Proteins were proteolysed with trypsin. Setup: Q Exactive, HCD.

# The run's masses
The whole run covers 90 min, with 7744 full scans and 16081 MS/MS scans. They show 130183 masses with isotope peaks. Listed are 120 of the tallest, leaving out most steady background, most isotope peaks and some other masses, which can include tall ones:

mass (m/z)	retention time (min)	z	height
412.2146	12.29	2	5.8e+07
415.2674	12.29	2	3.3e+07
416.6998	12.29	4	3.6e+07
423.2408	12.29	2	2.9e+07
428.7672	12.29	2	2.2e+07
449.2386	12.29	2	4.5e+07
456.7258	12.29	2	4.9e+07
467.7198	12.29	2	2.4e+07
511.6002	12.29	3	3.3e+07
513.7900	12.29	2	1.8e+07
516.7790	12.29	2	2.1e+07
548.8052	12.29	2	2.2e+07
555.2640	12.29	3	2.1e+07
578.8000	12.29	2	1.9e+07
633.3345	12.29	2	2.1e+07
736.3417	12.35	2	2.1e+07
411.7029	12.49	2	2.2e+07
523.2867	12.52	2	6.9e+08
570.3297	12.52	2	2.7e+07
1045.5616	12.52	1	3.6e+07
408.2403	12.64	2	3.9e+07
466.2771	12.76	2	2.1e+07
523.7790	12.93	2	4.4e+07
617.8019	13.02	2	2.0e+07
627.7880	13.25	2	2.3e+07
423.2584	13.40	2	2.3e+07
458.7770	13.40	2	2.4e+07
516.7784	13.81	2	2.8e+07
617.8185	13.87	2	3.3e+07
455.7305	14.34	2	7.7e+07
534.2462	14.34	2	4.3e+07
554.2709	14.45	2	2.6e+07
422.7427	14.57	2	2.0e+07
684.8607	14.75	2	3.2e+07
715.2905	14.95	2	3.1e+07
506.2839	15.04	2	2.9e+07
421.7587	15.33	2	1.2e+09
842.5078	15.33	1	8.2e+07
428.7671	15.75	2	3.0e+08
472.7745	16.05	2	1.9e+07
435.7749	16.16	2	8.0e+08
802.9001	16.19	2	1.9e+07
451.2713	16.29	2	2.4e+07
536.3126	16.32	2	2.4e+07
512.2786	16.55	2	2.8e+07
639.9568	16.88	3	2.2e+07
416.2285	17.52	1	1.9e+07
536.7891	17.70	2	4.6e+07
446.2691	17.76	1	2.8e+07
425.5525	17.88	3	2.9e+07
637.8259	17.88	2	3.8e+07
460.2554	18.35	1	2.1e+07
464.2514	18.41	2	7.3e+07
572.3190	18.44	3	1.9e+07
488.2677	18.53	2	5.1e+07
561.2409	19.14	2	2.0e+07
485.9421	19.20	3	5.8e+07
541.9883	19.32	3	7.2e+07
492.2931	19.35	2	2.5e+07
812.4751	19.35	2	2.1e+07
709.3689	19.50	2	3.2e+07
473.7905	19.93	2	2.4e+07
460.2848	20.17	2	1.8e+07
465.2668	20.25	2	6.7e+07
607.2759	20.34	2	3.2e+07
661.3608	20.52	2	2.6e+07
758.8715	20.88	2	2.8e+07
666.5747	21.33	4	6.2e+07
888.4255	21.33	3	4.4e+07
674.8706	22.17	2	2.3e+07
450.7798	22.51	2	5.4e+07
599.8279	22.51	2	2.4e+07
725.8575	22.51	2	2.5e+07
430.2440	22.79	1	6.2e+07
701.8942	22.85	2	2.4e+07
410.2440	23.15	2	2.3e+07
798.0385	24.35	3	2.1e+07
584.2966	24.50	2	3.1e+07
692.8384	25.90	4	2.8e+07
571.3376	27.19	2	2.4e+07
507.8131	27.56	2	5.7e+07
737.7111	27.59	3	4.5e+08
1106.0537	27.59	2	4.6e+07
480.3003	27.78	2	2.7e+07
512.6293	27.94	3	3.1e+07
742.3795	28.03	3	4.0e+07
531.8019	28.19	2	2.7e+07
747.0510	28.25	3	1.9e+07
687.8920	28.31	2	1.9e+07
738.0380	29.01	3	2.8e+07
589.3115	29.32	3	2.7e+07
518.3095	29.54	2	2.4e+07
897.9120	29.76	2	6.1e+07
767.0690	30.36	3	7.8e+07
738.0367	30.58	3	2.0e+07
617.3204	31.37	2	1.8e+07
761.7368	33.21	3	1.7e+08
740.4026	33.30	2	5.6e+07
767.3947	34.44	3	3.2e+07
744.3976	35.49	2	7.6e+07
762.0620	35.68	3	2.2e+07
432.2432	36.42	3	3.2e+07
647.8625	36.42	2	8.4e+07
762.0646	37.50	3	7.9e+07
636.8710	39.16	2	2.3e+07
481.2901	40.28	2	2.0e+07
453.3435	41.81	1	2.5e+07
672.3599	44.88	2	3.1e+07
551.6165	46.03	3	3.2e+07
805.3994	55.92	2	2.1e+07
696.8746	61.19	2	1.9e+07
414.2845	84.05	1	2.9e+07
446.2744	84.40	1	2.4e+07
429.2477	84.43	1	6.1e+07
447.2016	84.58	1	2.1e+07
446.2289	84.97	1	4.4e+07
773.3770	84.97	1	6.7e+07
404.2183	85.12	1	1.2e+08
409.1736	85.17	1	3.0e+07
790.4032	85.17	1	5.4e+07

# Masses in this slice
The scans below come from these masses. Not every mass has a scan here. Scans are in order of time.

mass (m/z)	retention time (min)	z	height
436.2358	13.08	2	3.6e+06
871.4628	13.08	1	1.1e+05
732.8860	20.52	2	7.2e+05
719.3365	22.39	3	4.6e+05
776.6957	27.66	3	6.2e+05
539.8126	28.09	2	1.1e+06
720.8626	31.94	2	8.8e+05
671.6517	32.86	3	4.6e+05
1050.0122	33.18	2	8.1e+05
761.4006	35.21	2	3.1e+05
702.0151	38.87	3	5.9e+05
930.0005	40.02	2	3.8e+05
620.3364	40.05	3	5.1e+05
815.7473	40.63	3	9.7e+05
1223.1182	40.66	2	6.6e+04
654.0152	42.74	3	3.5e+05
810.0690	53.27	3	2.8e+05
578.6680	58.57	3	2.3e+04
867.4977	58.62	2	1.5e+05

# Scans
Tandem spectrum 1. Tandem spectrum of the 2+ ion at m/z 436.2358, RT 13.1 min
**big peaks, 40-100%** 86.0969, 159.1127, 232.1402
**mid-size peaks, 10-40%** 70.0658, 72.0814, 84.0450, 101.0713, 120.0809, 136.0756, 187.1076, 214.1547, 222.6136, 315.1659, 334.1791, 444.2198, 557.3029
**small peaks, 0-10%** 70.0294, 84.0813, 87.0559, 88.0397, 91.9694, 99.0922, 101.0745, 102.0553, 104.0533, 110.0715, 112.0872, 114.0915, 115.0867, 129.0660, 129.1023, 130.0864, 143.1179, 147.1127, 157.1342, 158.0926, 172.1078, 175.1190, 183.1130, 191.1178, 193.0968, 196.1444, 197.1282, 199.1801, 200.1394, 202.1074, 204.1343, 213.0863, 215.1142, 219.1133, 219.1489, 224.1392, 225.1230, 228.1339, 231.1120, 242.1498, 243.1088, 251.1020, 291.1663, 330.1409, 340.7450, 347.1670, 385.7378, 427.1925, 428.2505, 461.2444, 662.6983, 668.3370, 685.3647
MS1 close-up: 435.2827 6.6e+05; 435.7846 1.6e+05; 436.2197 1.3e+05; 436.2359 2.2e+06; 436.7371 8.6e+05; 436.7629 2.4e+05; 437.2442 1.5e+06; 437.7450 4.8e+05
Proposed peptide: SVQLPDGR, probability 99%
Assigned peaks: 175.1190 is y1; 232.1402 is y2; 347.1670 is y3; 444.2198 is y4; 222.6136 is y4 2+; 557.3029 is y5; 685.3647 is y6; 187.1076 is b2; 315.1659 is b3; 428.2505 is b4; 158.0926 is y1-NH3; 215.1142 is y2-NH3; 330.1409 is y3-NH3; 427.1925 is y4-NH3; 668.3370 is y6-NH3; 334.1791 is y6-H2O 2+; 159.1127 is a2; 200.1394 is internal VQ-CO; 213.0863 is internal PD; 214.1547 is internal QL-CO; 228.1339 is internal VQ; 242.1498 is internal QL; 70.0658 is imm(P); 72.0814 is imm(V); 84.0450 is imm(Q-NH3); 86.0969 is imm(L/I); 88.0397 is imm(D); 101.0713 is imm(Q); 112.0872 is imm(R-NH3)

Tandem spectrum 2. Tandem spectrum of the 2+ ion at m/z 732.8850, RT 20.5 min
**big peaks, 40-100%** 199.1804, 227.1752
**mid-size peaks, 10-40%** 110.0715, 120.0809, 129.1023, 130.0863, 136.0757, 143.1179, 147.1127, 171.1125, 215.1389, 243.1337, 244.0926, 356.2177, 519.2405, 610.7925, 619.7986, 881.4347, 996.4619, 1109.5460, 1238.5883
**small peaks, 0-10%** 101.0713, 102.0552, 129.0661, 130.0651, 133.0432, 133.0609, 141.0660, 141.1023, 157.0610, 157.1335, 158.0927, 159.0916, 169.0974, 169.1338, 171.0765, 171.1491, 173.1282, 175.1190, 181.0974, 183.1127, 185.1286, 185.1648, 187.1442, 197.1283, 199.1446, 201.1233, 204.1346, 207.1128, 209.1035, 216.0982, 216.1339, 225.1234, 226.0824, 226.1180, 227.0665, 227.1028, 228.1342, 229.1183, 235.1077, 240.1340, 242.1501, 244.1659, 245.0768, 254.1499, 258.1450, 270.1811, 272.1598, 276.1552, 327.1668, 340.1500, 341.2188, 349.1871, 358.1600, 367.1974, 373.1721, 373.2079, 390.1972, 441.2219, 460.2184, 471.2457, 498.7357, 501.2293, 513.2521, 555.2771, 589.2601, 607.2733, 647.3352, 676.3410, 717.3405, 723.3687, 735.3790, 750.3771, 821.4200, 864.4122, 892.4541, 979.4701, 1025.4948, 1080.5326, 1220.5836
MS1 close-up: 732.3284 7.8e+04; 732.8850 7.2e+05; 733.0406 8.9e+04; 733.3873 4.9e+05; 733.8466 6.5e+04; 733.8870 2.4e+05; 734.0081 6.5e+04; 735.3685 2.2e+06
Proposed peptide: LLELDFSKENEK, probability 99%
Assigned peaks: 147.1127 is y1; 276.1552 is y2; 390.1972 is y3; 519.2405 is y4; 647.3352 is y5; 881.4347 is y7; 441.2219 is y7 2+; 996.4619 is y8; 498.7357 is y8 2+; 1109.5460 is y9; 555.2771 is y9 2+; 1238.5883 is y10; 619.7986 is y10 2+; 676.3410 is y11 2+; 227.1752 is b2; 356.2177 is b3; 129.1023 is y1-H2O; 130.0863 is y1-NH3; 258.1450 is y2-H2O; 373.1721 is y3-NH3; 501.2293 is y4-H2O; 717.3405 is y6-NH3; 864.4122 is y7-NH3; 1220.5836 is y10-H2O; 610.7925 is y10-H2O 2+; 199.1804 is a2; 201.1233 is internal LD-CO; 207.1128 is internal FS-CO; 215.1389 is internal LE-CO; 216.0982 is internal EN-CO; 216.1339 is internal SK; 225.1234 is internal LE-H2O; 226.0824 is internal EN-H2O; 229.1183 is internal LD; 235.1077 is internal FS; 243.1337 is internal LE; 244.0926 is internal EN; 340.1500 is internal ELD-H2O; 358.1600 is internal ELD; 471.2457 is internal LELD; 102.0552 is imm(E); 120.0809 is imm(F)

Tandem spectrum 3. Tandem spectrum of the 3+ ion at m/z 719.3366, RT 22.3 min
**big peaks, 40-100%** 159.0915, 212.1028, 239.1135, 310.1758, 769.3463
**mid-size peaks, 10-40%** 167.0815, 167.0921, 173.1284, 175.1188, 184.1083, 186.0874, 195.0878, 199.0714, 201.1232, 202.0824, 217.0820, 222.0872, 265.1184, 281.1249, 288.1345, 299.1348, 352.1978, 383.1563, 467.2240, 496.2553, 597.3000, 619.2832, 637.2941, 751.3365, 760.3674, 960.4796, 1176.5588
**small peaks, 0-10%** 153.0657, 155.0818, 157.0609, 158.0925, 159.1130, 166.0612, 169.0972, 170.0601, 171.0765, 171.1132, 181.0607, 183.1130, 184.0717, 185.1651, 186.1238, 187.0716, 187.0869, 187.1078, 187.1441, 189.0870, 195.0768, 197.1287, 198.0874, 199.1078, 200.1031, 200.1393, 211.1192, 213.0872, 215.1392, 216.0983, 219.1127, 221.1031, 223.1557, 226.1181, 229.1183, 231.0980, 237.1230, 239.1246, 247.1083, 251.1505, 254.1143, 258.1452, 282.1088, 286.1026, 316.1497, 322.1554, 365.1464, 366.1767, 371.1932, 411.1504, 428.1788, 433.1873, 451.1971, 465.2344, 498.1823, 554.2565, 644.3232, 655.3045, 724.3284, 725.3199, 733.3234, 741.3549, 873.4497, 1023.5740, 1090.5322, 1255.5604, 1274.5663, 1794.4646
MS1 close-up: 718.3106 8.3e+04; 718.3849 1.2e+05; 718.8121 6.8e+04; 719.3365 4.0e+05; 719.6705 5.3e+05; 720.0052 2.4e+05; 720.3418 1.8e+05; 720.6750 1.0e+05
Proposed peptide: THLDSTNPNSESIYTWYK, probability 99%
Assigned peaks: 310.1758 is y2; 496.2553 is y3; 597.3000 is y4; 760.3674 is y5; 873.4497 is y6; 960.4796 is y7; 1176.5588 is y9; 239.1135 is b2; 352.1978 is b3; 467.2240 is b4; 554.2565 is b5; 655.3045 is b6; 769.3463 is b7; 221.1031 is b2-H2O; 637.2941 is b6-H2O; 211.1192 is a2; 741.3549 is a7; 171.0765 is internal ST-H2O; 173.1284 is internal SI-CO; 183.1130 is internal SI-H2O; 184.0717 is internal NS-H2O; 184.1083 is internal NP-CO; 189.0870 is internal ST; 198.0874 is internal TN-H2O; 199.0714 is internal SE-H2O; 201.1232 is internal SI; 202.0824 is internal NS; 212.1028 is internal NP; 216.0983 is internal TN; 217.0820 is internal SE; 223.1557 is internal HL-CO; 229.1183 is internal LD; 237.1230 is internal YT-CO; 247.1083 is internal YT-H2O; 251.1505 is internal HL; 265.1184 is internal YT; 281.1249 is internal PNS-H2O; 288.1345 is internal TW; 299.1348 is internal PNS; 316.1497 is internal LDS; 366.1767 is internal HLD; 428.1788 is internal PNSE; 433.1873 is internal YTW-H2O; 451.1971 is internal YTW; 465.2344 is internal SIYT; 159.0915 is imm(W)

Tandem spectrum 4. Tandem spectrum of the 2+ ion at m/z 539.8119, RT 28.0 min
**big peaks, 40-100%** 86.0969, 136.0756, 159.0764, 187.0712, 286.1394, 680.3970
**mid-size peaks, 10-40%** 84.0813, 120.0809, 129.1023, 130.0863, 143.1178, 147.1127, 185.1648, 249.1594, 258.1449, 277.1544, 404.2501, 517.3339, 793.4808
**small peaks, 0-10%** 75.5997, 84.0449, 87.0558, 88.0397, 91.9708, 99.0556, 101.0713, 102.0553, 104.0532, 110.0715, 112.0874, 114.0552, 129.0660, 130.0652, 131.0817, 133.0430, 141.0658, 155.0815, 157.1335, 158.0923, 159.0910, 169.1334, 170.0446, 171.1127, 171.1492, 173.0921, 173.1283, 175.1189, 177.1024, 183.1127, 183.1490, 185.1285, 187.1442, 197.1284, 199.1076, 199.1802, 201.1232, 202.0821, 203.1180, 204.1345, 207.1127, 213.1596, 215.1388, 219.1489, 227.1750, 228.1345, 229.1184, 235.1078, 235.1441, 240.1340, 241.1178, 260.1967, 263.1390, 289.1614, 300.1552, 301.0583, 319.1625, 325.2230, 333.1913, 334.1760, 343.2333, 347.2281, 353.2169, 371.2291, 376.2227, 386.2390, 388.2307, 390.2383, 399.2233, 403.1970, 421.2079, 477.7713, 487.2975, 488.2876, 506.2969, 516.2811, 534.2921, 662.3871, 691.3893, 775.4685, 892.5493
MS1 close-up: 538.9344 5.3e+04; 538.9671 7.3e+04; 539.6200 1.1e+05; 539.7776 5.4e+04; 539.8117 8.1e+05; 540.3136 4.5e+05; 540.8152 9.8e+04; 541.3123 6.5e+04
Proposed peptide: DAVIYIGSIK, probability 99%
Assigned peaks: 147.1127 is y1; 260.1967 is y2; 347.2281 is y3; 404.2501 is y4; 517.3339 is y5; 680.3970 is y6; 793.4808 is y7; 892.5493 is y8; 187.0712 is b2; 286.1394 is b3; 399.2233 is b4; 129.1023 is y1-H2O; 130.0863 is y1-NH3; 386.2390 is y4-H2O; 662.3871 is y6-H2O; 775.4685 is y7-H2O; 88.0397 is a1; 159.0764 is a2; 258.1449 is a3; 371.2291 is a4; 143.1178 is internal AV-CO; 171.1127 is internal AV; 173.1283 is internal SI-CO; 183.1127 is internal SI-H2O; 185.1648 is internal VI-CO; 201.1232 is internal SI; 213.1596 is internal VI; 249.1594 is internal IY-CO; 277.1544 is internal IY; 334.1760 is internal YIG; 376.2227 is internal VIY; 390.2383 is internal IYI; 421.2079 is internal YIGS; 84.0813 is imm(K-NH3); 86.0969 is imm(L/I); 136.0756 is imm(Y)

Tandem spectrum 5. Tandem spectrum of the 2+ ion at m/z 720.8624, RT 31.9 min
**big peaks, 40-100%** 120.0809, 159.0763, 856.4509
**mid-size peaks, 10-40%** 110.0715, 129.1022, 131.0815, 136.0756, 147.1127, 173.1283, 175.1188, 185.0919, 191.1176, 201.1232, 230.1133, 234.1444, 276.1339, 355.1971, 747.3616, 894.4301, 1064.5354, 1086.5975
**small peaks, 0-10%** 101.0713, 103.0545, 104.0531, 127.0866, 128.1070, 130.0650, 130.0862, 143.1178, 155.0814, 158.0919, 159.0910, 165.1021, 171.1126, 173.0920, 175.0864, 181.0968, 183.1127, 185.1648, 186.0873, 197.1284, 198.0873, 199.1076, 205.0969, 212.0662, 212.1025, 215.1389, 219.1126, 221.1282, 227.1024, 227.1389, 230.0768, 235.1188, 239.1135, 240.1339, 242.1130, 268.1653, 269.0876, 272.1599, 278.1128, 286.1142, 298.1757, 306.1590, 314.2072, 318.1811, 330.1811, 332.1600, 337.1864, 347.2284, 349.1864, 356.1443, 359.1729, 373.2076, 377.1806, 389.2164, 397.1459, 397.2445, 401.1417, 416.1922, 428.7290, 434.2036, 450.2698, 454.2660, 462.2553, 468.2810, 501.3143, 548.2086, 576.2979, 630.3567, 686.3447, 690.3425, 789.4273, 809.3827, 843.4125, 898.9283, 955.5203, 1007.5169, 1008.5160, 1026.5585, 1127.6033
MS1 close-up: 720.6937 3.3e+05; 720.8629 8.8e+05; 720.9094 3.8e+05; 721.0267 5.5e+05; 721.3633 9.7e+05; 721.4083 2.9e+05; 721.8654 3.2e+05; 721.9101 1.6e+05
Proposed peptide: SAAFGLFGNNDLSK, probability 99%
Assigned peaks: 147.1127 is y1; 234.1444 is y2; 347.2284 is y3; 462.2553 is y4; 576.2979 is y5; 690.3425 is y6; 747.3616 is y7; 894.4301 is y8; 1007.5169 is y9; 1064.5354 is y10; 159.0763 is b2; 230.1133 is b3; 377.1806 is b4; 434.2036 is b5; 129.1022 is y1-H2O; 130.0862 is y1-NH3; 212.1025 is b3-H2O; 359.1729 is b4-H2O; 416.1922 is b5-H2O; 131.0815 is a2; 349.1864 is a4; 276.1339 is internal AFG; 286.1142 is internal GNN; 318.1811 is internal FGL; 389.2164 is internal AFGL; 401.1417 is internal GNND; 120.0809 is imm(F); 1008.5160 is y9 M+1

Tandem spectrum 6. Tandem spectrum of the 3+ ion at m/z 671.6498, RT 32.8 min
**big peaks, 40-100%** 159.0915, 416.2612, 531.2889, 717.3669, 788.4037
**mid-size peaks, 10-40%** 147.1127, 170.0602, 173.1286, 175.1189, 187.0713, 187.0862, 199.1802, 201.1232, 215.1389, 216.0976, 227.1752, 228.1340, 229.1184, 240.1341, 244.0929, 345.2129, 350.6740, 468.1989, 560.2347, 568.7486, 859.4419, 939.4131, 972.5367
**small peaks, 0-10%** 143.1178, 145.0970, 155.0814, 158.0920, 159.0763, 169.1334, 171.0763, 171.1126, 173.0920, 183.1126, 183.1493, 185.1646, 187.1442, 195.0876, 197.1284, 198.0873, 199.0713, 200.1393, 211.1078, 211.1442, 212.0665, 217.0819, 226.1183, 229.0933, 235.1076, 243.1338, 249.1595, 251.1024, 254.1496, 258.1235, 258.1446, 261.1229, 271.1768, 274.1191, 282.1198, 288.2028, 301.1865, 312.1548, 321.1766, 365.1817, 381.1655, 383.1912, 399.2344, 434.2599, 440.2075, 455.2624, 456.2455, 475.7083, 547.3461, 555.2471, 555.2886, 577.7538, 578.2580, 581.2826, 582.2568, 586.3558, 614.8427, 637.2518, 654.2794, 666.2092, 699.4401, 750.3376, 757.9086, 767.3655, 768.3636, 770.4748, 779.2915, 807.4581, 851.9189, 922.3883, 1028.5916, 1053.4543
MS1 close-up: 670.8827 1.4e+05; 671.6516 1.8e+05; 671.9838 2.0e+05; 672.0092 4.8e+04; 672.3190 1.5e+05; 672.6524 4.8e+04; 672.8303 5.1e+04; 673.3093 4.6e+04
Proposed peptide: WSGHWLGDNTAAWDQLR, probability 99%
Assigned peaks: 175.1189 is y1; 288.2028 is y2; 416.2612 is y3; 531.2889 is y4; 717.3669 is y5; 788.4037 is y6; 859.4419 is y7; 274.1191 is b2; 468.1989 is b4; 654.2794 is b5; 767.3655 is b6; 939.4131 is b8; 1053.4543 is b9; 577.7538 is b10 2+; 158.0920 is y1-NH3; 271.1768 is y2-NH3; 399.2344 is y3-NH3; 350.6740 is y5-NH3 2+; 568.7486 is b10-H2O 2+; 440.2075 is a4; 143.1178 is internal LG-CO; 145.0970 is internal TA-CO; 155.0814 is internal TA-H2O; 171.1126 is internal LG; 173.0920 is internal TA; 195.0876 is internal GH; 198.0873 is internal NT-H2O; 216.0976 is internal NT; 244.0929 is internal DQ; 258.1235 is internal AW; 282.1198 is internal SGH; 381.1655 is internal GHW; 159.0915 is imm(W); 578.2580 is b10 2+ M+1

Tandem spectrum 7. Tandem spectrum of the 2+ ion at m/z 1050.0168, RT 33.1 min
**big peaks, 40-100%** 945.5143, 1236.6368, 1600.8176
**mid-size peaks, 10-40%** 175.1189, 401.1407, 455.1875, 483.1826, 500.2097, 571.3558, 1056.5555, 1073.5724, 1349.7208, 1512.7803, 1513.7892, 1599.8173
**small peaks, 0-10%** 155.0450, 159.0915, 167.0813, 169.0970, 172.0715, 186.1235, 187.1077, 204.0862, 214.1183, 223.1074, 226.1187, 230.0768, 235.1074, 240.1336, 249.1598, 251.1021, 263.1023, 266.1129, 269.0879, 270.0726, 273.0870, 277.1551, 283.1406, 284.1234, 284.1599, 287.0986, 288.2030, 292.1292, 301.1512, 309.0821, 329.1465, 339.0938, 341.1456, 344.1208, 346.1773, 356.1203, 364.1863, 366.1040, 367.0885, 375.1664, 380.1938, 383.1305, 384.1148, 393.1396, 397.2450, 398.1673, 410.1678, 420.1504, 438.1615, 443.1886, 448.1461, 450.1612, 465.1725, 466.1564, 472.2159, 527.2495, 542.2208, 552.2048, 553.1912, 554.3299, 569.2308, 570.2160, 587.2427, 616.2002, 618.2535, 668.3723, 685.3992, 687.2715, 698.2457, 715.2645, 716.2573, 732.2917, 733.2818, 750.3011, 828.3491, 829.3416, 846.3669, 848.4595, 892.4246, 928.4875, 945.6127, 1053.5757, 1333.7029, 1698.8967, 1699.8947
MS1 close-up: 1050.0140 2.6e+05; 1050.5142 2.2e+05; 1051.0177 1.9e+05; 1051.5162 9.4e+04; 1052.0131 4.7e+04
Proposed peptide: GNDNVSYLYQPYNPSVLR, probability 99%
Assigned peaks: 175.1189 is y1; 288.2030 is y2; 571.3558 is y5; 685.3992 is y6; 848.4595 is y7; 945.5143 is y8; 1073.5724 is y9; 1236.6368 is y10; 1349.7208 is y11; 1512.7803 is y12; 1599.8173 is y13; 1698.8967 is y14; 172.0715 is b2; 287.0986 is b3; 401.1407 is b4; 500.2097 is b5; 587.2427 is b6; 750.3011 is b7; 554.3299 is y5-NH3; 668.3723 is y6-NH3; 928.4875 is y8-NH3; 1056.5555 is y9-NH3; 155.0450 is b2-NH3; 269.0879 is b3-H2O; 270.0726 is b3-NH3; 383.1305 is b4-H2O; 384.1148 is b4-NH3; 483.1826 is b5-NH3; 569.2308 is b6-H2O; 570.2160 is b6-NH3; 732.2917 is b7-H2O; 733.2818 is b7-NH3; 846.3669 is b8-NH3; 472.2159 is a5; 169.0970 is internal VS-H2O; 186.1235 is internal NV-CO; 187.1077 is internal VS; 214.1183 is internal NV; 223.1074 is internal SY-CO; 226.1187 is internal QP; 230.0768 is internal ND; 249.1598 is internal YL-CO; 251.1021 is internal SY; 277.1551 is internal YL; 283.1406 is internal NVS-H2O; 284.1599 is internal PSV; 292.1292 is internal YQ; 301.1512 is internal NVS; 329.1465 is internal DNV; 344.1208 is internal NDN; 346.1773 is internal SYL-H2O; 364.1863 is internal SYL; 375.1664 is internal PYN; 397.2450 is internal PSVL; 443.1886 is internal NDNV; 527.2495 is internal SYLY; 1513.7892 is y12 M+1; 1600.8176 is y13 M+1

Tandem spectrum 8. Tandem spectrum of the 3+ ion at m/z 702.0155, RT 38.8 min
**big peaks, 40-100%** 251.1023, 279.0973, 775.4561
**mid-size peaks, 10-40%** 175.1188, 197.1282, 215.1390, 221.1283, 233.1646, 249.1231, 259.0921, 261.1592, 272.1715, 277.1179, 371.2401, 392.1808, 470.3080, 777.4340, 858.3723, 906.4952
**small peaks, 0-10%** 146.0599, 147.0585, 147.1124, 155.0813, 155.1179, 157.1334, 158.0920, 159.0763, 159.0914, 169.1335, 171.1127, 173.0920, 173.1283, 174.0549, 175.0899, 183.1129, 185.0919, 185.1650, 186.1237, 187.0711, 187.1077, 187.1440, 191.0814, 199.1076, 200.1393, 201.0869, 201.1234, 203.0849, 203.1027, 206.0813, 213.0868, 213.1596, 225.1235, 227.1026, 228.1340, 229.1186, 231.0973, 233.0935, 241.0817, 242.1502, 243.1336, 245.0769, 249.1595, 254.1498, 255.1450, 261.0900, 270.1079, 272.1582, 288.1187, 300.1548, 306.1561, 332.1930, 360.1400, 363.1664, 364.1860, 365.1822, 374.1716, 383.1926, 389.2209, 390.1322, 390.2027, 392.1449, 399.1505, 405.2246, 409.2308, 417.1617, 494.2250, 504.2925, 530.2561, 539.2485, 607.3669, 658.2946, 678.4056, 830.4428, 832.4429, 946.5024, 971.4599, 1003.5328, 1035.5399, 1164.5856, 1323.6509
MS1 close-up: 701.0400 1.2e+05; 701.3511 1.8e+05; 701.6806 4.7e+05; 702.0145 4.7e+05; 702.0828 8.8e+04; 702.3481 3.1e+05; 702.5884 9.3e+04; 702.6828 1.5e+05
Proposed peptide: DYLFEIGTEEMPAHVVPR at M+1, probability 99%
Assigned peaks: 175.1188 is y1; 272.1715 is y2; 371.2401 is y3; 186.1237 is y3 2+; 470.3080 is y4; 607.3669 is y5; 678.4056 is y6; 775.4561 is y7; 906.4952 is y8; 1035.5399 is y9; 1164.5856 is y10; 279.0973 is b2; 392.1808 is b3; 539.2485 is b4; 158.0920 is y1-NH3; 255.1450 is y2-NH3; 261.0900 is b2-H2O; 374.1716 is b3-H2O; 251.1023 is a2; 364.1860 is a3; 159.0763 is internal GT; 169.1335 is internal VP-CO; 171.1127 is internal IG; 197.1282 is internal VP; 203.1027 is internal TE-CO; 213.0868 is internal TE-H2O; 215.1390 is internal EI-CO; 225.1235 is internal EI-H2O; 231.0973 is internal TE; 233.1646 is internal LF-CO; 241.0817 is internal EE-H2O; 243.1336 is internal EI; 249.1231 is internal FE-CO; 254.1498 is internal IGT-H2O; 259.0921 is internal EE; 261.1592 is internal LF; 270.1079 is internal GTE-H2O; 272.1582 is internal IGT; 277.1179 is internal FE; 288.1187 is internal GTE; 300.1548 is internal EIG; 306.1561 is internal PAH; 360.1400 is internal TEE; 390.1322 is internal EEM; 390.2027 is internal LFE; 405.2246 is internal PAHV; 417.1617 is internal GTEE; 504.2925 is internal PAHVV

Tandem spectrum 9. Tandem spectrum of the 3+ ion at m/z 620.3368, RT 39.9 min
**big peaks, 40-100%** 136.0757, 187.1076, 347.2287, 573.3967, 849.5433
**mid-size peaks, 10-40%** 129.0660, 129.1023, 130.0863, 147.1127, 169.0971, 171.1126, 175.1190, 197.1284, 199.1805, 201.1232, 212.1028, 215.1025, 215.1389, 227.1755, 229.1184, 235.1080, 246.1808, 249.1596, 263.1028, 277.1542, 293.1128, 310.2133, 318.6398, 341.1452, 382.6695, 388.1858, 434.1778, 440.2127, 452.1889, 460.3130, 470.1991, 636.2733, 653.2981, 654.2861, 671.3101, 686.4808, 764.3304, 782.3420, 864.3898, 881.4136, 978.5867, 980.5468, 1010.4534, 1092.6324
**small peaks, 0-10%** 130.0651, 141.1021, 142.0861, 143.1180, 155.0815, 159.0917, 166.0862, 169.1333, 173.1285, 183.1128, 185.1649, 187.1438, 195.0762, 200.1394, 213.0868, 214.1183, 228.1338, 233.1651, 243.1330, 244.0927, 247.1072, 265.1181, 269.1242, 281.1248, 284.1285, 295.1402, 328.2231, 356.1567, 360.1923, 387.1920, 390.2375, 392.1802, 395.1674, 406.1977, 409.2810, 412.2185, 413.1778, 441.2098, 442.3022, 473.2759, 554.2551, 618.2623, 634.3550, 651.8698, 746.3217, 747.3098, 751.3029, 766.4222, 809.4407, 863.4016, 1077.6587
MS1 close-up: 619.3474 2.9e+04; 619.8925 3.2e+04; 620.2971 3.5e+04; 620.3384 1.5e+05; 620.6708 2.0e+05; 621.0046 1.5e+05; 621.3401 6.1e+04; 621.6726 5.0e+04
Proposed peptide: GPGGSGGPSQVEYILLTVK, probability 98%
Assigned peaks: 147.1127 is y1; 246.1808 is y2; 347.2287 is y3; 460.3130 is y4; 573.3967 is y5; 686.4808 is y6; 849.5433 is y7; 978.5867 is y8; 1077.6587 is y9; 155.0815 is b2; 212.1028 is b3; 269.1242 is b4; 356.1567 is b5; 413.1778 is b6; 470.1991 is b7; 654.2861 is b9; 782.3420 is b10; 881.4136 is b11; 1010.4534 is b12; 129.1023 is y1-H2O; 130.0863 is y1-NH3; 442.3022 is y4-H2O; 395.1674 is b6-H2O; 452.1889 is b7-H2O; 636.2733 is b9-H2O; 764.3304 is b10-H2O; 863.4016 is b11-H2O; 864.3898 is b11-NH3; 173.1285 is internal TV-CO; 183.1128 is internal TV-H2O; 187.1438 is internal LT-CO; 197.1284 is internal LT-H2O; 199.1805 is internal IL-CO; 200.1394 is internal QV-CO; 201.1232 is internal TV; 215.1389 is internal LT; 227.1755 is internal IL; 228.1338 is internal QV; 229.1184 is internal VE; 249.1596 is internal YI-CO; 265.1181 is internal EY-CO; 277.1542 is internal YI; 293.1128 is internal EY; 310.2133 is internal LLT-H2O; 328.2231 is internal LLT; 388.1858 is internal EYI-H2O; 390.2375 is internal YIL; 392.1802 is internal VEY; 406.1977 is internal EYI; 412.2185 is internal PSQV; 136.0757 is imm(Y)

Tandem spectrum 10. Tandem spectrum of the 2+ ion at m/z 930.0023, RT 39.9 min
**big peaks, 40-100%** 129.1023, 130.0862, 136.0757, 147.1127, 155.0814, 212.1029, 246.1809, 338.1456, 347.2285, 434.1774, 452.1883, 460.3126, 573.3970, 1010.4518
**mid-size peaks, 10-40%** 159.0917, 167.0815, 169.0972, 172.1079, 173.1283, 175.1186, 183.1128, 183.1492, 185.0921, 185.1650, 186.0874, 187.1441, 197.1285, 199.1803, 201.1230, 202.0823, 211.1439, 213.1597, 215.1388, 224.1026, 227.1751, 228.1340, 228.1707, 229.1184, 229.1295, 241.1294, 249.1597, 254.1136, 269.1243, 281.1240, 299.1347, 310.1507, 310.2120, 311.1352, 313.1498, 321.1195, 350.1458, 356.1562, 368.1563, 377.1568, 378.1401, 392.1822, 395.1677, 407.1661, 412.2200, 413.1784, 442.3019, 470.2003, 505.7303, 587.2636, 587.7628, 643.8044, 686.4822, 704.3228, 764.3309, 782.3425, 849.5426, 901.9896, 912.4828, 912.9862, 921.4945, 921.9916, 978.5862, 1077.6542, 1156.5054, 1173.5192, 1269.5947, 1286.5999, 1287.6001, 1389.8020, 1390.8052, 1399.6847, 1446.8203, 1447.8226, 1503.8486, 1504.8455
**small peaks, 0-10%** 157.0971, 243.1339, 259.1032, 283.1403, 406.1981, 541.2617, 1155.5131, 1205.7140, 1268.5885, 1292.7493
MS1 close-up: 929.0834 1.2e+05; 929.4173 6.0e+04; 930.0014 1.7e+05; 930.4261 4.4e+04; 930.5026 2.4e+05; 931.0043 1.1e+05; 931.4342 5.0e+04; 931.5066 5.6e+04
Same neutral mass as scan 9, at another charge and at about the same time. The peaks in common include scan 9's y2, y3, y4, y5, y6, y7, y8 and y9.
Proposed peptide: GPGGSGGPSQVEYILLTVK, probability 65%; or PGGGSGGPSQVEYILLTVK, probability 35%
Assigned peaks under the best match: 147.1127 is y1; 246.1809 is y2; 347.2285 is y3; 460.3126 is y4; 573.3970 is y5; 686.4822 is y6; 849.5426 is y7; 978.5862 is y8; 1077.6542 is y9; 1205.7140 is y10; 1292.7493 is y11; 1389.8020 is y12; 1446.8203 is y13; 1503.8486 is y14; 155.0814 is b2; 212.1029 is b3; 269.1243 is b4; 356.1562 is b5; 413.1784 is b6; 470.2003 is b7; 782.3425 is b10; 1010.4518 is b12; 1173.5192 is b13; 1286.5999 is b14; 1399.6847 is b15; 129.1023 is y1-H2O; 130.0862 is y1-NH3; 228.1707 is y2-H2O; 442.3019 is y4-H2O; 338.1456 is b5-H2O; 395.1677 is b6-H2O; 452.1883 is b7-H2O; 764.3309 is b10-H2O; 1155.5131 is b13-H2O; 1268.5885 is b14-H2O; 241.1294 is a4; 157.0971 is internal PS-CO; 167.0815 is internal PS-H2O; 173.1283 is internal TV-CO; 183.1128 is internal TV-H2O; 185.0921 is internal PS; 187.1441 is internal LT-CO; 197.1285 is internal LT-H2O; 199.1803 is internal IL-CO; 201.1230 is internal TV; 202.0823 is internal GGS; 215.1388 is internal LT; 227.1751 is internal IL; 228.1340 is internal QV; 229.1184 is internal VE; 259.1032 is internal GGSG; 299.1347 is internal PGGS; 313.1498 is internal PSQ; 392.1822 is internal VEY; 406.1981 is internal EYI; 412.2200 is internal PSQV; 541.2617 is internal PSQVE; 704.3228 is internal PSQVEY; 136.0757 is imm(Y); 1269.5947 is b14-H2O M+1; 1287.6001 is b14 M+1; 1390.8052 is y12 M+1; 1504.8455 is y14 M+1

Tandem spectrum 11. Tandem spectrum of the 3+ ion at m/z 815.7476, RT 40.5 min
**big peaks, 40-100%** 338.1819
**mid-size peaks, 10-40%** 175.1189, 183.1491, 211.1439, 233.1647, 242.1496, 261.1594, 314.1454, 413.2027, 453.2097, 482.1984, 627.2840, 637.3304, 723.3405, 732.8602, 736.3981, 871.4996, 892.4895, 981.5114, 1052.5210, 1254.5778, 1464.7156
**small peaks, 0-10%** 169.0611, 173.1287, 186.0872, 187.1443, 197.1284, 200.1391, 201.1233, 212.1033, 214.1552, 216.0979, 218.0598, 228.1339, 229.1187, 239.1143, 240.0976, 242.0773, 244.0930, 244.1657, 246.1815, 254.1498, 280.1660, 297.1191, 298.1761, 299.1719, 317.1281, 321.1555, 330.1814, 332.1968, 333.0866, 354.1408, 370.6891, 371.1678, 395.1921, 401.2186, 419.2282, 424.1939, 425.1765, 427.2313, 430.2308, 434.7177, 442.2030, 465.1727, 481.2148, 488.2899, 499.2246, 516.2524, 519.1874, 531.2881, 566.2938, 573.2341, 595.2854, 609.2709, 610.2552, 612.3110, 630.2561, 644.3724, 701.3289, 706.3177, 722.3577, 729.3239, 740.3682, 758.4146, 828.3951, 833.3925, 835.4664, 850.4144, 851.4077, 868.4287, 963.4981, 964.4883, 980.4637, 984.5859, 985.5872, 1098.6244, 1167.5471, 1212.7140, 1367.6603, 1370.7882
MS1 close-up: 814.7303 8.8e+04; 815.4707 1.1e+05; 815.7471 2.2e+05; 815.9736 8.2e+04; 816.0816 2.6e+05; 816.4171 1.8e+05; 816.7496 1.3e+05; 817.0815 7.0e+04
Proposed peptide: QQGQGQIQLPLSDC[+57.0215]GVVALDYR, probability 99%
Assigned peaks: 175.1189 is y1; 338.1819 is y2; 453.2097 is y3; 566.2938 is y4; 637.3304 is y5; 736.3981 is y6; 835.4664 is y7; 892.4895 is y8; 1052.5210 is y9; 1167.5471 is y10; 1254.5778 is y11; 1367.6603 is y12; 1464.7156 is y13; 732.8602 is y13 2+; 314.1454 is b3; 442.2030 is b4; 499.2246 is b5; 627.2840 is b6; 740.3682 is b7; 868.4287 is b8; 981.5114 is b9; 321.1555 is y2-NH3; 239.1143 is b2-H2O; 240.0976 is b2-NH3; 297.1191 is b3-NH3; 424.1939 is b4-H2O; 425.1765 is b4-NH3; 481.2148 is b5-H2O; 482.1984 is b5-NH3; 609.2709 is b6-H2O; 610.2552 is b6-NH3; 722.3577 is b7-H2O; 723.3405 is b7-NH3; 850.4144 is b8-H2O; 851.4077 is b8-NH3; 963.4981 is b9-H2O; 964.4883 is b9-NH3; 173.1287 is internal LS-CO; 183.1491 is internal LP-CO; 186.0872 is internal QG; 201.1233 is internal LS; 211.1439 is internal LP; 214.1552 is internal QI-CO; 218.0598 is internal C[+57.0215]G; 229.1187 is internal LD; 242.1496 is internal QI; 280.1660 is internal PLS-H2O; 298.1761 is internal PLS; 299.1719 is internal GQI; 317.1281 is internal C[+57.0215]GV; 333.0866 is internal DC[+57.0215]G; 371.1678 is internal QGQG; 413.2027 is internal PLSD; 427.2313 is internal QGQI; 573.2341 is internal PLSDC[+57.0215]; 630.2561 is internal PLSDC[+57.0215]G

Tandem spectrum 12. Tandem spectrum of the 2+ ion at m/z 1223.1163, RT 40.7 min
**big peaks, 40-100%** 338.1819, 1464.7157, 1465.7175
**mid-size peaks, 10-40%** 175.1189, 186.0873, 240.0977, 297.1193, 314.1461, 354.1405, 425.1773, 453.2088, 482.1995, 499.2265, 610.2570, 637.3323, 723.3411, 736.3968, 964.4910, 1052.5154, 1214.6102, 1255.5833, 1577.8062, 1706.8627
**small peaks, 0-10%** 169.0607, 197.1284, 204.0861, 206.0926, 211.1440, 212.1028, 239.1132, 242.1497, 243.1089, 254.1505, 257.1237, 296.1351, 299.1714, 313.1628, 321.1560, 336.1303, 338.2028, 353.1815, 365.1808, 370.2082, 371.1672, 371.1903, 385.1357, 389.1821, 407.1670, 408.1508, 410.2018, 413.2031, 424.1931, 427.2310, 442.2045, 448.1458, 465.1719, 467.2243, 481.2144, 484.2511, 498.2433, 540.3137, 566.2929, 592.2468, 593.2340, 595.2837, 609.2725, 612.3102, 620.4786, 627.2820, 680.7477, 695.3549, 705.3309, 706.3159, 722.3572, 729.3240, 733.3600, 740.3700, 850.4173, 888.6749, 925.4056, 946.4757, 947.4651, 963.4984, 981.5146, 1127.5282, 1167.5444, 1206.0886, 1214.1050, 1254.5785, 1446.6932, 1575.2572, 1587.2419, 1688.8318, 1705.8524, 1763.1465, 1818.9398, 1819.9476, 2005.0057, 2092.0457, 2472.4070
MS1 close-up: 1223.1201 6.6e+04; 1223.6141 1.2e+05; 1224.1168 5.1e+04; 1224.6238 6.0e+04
The same neutral mass as scan 11, in a different charge state and at about the same time. Shared peaks include scan 11's y3, y4, y5, y6, y9, y10, y11 and y13.
Proposed peptide: QQGQGQIQLPLSDC[+57.0215]GVVALDYR, probability 99%
Assigned peaks: 175.1189 is y1; 338.1819 is y2; 453.2088 is y3; 566.2929 is y4; 637.3323 is y5; 736.3968 is y6; 1052.5154 is y9; 1167.5444 is y10; 1254.5785 is y11; 1464.7157 is y13; 1577.8062 is y14; 1705.8524 is y15; 1818.9398 is y16; 257.1237 is b2; 314.1461 is b3; 442.2045 is b4; 499.2265 is b5; 627.2820 is b6; 740.3700 is b7; 981.5146 is b9; 321.1560 is y2-NH3; 1446.6932 is y13-H2O; 1688.8318 is y15-NH3; 239.1132 is b2-H2O; 240.0977 is b2-NH3; 296.1351 is b3-H2O; 297.1193 is b3-NH3; 424.1931 is b4-H2O; 425.1773 is b4-NH3; 481.2144 is b5-H2O; 482.1995 is b5-NH3; 609.2725 is b6-H2O; 610.2570 is b6-NH3; 722.3572 is b7-H2O; 723.3411 is b7-NH3; 850.4173 is b8-H2O; 963.4984 is b9-H2O; 964.4910 is b9-NH3; 1214.1050 is prec-H2O 2+; 1214.6102 is prec-NH3 2+; 186.0873 is internal QG; 211.1440 is internal LP; 242.1497 is internal QI; 243.1089 is internal GQG; 299.1714 is internal GQI; 370.2082 is internal QIQ; 371.1672 is internal QGQG; 413.2031 is internal PLSD; 427.2310 is internal QGQI; 1465.7175 is y13 M+1; 1706.8627 is y15 M+1; 1819.9476 is y16 M+1

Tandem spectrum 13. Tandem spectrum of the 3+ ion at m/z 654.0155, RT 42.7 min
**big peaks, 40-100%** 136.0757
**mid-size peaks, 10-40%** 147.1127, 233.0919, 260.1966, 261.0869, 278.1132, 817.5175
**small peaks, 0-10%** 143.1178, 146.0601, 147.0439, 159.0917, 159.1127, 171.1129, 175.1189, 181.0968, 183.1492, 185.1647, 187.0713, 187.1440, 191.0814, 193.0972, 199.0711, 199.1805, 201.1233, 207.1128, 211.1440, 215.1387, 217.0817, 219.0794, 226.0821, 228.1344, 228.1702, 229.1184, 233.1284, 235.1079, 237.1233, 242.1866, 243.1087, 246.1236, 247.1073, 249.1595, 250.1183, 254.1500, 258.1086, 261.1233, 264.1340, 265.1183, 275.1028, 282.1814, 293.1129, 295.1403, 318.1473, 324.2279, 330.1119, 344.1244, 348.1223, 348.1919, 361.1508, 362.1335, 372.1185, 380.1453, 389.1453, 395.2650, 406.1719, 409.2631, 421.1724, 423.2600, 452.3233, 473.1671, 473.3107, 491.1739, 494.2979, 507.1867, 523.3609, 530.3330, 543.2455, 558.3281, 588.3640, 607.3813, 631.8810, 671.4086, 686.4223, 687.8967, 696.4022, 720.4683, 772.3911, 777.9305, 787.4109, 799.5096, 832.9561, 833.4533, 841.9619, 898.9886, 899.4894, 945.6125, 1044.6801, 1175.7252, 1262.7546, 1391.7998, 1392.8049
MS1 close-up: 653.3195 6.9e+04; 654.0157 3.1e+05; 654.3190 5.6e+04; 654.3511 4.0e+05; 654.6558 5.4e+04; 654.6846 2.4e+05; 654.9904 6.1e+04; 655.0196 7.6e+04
Proposed peptide: YNQYESMVKPLLAYLK, probability 99%
Assigned peaks: 147.1127 is y1; 260.1966 is y2; 423.2600 is y3; 494.2979 is y4; 607.3813 is y5; 720.4683 is y6; 817.5175 is y7; 409.2631 is y7 2+; 945.6125 is y8; 473.3107 is y8 2+; 1044.6801 is y9; 1175.7252 is y10; 588.3640 is y10 2+; 1262.7546 is y11; 631.8810 is y11 2+; 1391.7998 is y12; 696.4022 is y12 2+; 777.9305 is y13 2+; 841.9619 is y14 2+; 898.9886 is y15 2+; 278.1132 is b2; 406.1719 is b3; 242.1866 is y2-H2O; 832.9561 is y14-H2O 2+; 833.4533 is y14-NH3 2+; 261.0869 is b2-NH3; 389.1453 is b3-NH3; 250.1183 is a2; 183.1492 is internal PL-CO; 199.0711 is internal ES-H2O; 207.1128 is internal AY-CO; 211.1440 is internal PL; 217.0817 is internal ES; 219.0794 is internal SM; 228.1702 is internal VK; 235.1079 is internal AY; 243.1087 is internal NQ; 265.1183 is internal YE-CO; 275.1028 is internal YE-H2O; 293.1129 is internal YE; 318.1473 is internal SMV; 324.2279 is internal PLL; 330.1119 is internal ESM-H2O; 348.1223 is internal ESM; 348.1919 is internal LAY; 362.1335 is internal YES-H2O; 380.1453 is internal YES; 395.2650 is internal PLLA; 421.1724 is internal QYE; 452.3233 is internal KPLL; 558.3281 is internal PLLAY; 671.4086 is internal PLLAYL; 136.0757 is imm(Y); 899.4894 is y15 2+ M+1; 1392.8049 is y12 M+1

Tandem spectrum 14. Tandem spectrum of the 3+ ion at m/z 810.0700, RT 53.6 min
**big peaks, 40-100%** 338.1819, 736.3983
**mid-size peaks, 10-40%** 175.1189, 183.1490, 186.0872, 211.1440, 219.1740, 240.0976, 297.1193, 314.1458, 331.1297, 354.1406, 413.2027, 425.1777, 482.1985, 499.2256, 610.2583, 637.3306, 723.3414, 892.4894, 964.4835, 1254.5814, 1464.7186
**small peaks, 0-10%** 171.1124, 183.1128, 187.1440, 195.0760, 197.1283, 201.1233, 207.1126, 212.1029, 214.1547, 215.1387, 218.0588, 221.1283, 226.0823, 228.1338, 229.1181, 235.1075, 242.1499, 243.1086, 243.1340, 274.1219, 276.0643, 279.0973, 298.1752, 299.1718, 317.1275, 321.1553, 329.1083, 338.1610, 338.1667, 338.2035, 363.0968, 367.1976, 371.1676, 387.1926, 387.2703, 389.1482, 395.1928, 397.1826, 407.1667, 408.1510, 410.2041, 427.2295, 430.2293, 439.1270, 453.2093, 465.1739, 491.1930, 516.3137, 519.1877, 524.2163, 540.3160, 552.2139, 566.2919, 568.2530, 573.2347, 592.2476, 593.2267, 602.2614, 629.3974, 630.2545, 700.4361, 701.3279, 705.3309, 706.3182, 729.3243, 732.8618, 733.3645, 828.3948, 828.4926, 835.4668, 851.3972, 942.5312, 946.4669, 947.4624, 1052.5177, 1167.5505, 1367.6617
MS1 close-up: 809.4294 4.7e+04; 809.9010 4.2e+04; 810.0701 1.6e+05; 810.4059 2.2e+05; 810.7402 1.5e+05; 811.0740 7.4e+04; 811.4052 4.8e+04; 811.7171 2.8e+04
Relative to scan 12, the neutral mass is about 17.03 Da lighter. The peaks in common include scan 12's y3, y4, y5, y6, y9, y10, y11 and y13. Moved by the same mass: that scan's b2 to 240.0976, b3 to 297.1193, b4 to 425.1777, b5 to 482.1985, b6 to 610.2583.
Proposed peptide: [-17.0265]-QQGQGQIQLPLSDC[+57.0215]GVVALDYR, probability 99%
Assigned peaks: 175.1189 is y1; 338.1819 is y2; 453.2093 is y3; 566.2919 is y4; 637.3306 is y5; 736.3983 is y6; 835.4668 is y7; 892.4894 is y8; 1052.5177 is y9; 1167.5505 is y10; 1254.5814 is y11; 1367.6617 is y12; 1464.7186 is y13; 732.8618 is y13 2+; 240.0976 is b2; 297.1193 is b3; 425.1777 is b4; 482.1985 is b5; 610.2583 is b6; 723.3414 is b7; 851.3972 is b8; 964.4835 is b9; 321.1553 is y2-NH3; 407.1667 is b4-H2O; 408.1510 is b4-NH3; 465.1739 is b5-NH3; 592.2476 is b6-H2O; 593.2267 is b6-NH3; 705.3309 is b7-H2O; 706.3182 is b7-NH3; 946.4669 is b9-H2O; 947.4624 is b9-NH3; 212.1029 is a2; 397.1826 is a4; 171.1124 is internal VA; 183.1128 is internal LS-H2O; 183.1490 is internal LP-CO; 186.0872 is internal QG; 201.1233 is internal LS; 211.1440 is internal LP; 214.1547 is internal QI-CO; 218.0588 is internal C[+57.0215]G; 229.1181 is internal LD; 242.1499 is internal QI; 243.1086 is internal GQG; 276.0643 is internal DC[+57.0215]; 279.0973 is internal DY; 298.1752 is internal PLS; 299.1718 is internal GQI; 314.1458 is internal QGQ; 317.1275 is internal C[+57.0215]GV; 363.0968 is internal SDC[+57.0215]; 371.1676 is internal QGQG; 413.2027 is internal PLSD; 427.2295 is internal QGQI; 573.2347 is internal PLSDC[+57.0215]; 630.2545 is internal PLSDC[+57.0215]G; 733.3645 is y13 2+ M+1

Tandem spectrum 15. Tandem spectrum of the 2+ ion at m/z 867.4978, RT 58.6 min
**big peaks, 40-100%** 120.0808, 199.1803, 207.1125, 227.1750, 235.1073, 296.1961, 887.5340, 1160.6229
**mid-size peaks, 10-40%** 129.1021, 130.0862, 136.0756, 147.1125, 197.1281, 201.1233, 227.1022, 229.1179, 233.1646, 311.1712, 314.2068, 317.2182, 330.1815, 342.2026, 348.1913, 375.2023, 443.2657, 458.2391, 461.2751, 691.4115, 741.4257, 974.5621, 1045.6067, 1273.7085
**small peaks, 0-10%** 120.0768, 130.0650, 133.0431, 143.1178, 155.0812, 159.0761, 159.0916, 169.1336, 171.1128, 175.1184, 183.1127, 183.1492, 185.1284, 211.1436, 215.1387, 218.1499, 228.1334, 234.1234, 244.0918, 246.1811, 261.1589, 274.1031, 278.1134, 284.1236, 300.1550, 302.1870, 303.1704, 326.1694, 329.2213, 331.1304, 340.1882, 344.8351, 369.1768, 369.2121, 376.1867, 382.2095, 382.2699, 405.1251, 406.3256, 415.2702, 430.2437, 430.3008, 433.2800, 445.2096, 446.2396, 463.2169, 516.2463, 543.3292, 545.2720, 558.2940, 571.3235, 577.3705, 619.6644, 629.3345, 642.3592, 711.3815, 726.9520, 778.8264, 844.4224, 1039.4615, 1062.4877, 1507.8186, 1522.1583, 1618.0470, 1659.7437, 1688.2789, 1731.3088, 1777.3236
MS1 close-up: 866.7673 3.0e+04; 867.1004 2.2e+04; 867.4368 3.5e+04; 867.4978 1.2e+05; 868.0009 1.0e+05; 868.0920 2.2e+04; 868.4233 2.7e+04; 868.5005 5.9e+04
Proposed peptide: LLSFLDASPVNFLAVK, probability 99%
Assigned peaks: 147.1125 is y1; 246.1811 is y2; 317.2182 is y3; 430.3008 is y4; 577.3705 is y5; 691.4115 is y6; 887.5340 is y8; 974.5621 is y9; 1045.6067 is y10; 1160.6229 is y11; 1273.7085 is y12; 1507.8186 is y14; 227.1750 is b2; 314.2068 is b3; 461.2751 is b4; 129.1021 is y1-H2O; 130.0862 is y1-NH3; 296.1961 is b3-H2O; 443.2657 is b4-H2O; 199.1803 is a2; 433.2800 is a4; 143.1178 is internal AV-CO; 159.0761 is internal AS; 169.1336 is internal PV-CO; 171.1128 is internal AV; 183.1127 is internal LS-H2O; 185.1284 is internal LA; 197.1281 is internal PV; 201.1233 is internal LS; 207.1125 is internal SF-CO; 229.1179 is internal LD; 233.1646 is internal FL-CO; 235.1073 is internal SF; 261.1589 is internal FL; 274.1031 is internal DAS; 300.1550 is internal LDA; 311.1712 is internal PVN; 330.1815 is internal LSF-H2O; 348.1913 is internal LSF; 375.2023 is internal NFL; 376.1867 is internal FLD; 446.2396 is internal NFLA; 458.2391 is internal PVNF; 463.2169 is internal SFLD; 571.3235 is internal PVNFL; 642.3592 is internal PVNFLA; 120.0808 is imm(F)

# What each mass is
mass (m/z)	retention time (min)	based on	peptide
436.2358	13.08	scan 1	SVQLPDGR
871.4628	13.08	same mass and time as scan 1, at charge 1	SVQLPDGR
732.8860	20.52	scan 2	LLELDFSKENEK
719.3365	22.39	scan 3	THLDSTNPNSESIYTWYK
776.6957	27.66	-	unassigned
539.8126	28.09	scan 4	DAVIYIGSIK
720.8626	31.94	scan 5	SAAFGLFGNNDLSK
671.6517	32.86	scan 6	WSGHWLGDNTAAWDQLR
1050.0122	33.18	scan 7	GNDNVSYLYQPYNPSVLR
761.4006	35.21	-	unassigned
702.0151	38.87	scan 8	DYLFEIGTEEMPAHVVPR at M+1
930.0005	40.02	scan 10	GPGGSGGPSQVEYILLTVK (uncertain)
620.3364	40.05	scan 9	GPGGSGGPSQVEYILLTVK
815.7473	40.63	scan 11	QQGQGQIQLPLSDC[+57.0215]GVVALDYR
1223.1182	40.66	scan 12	QQGQGQIQLPLSDC[+57.0215]GVVALDYR
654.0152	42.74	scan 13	YNQYESMVKPLLAYLK
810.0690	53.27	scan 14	[-17.0265]-QQGQGQIQLPLSDC[+57.0215]GVVALDYR
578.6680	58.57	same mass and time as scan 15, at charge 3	LLSFLDASPVNFLAVK
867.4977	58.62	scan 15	LLSFLDASPVNFLAVK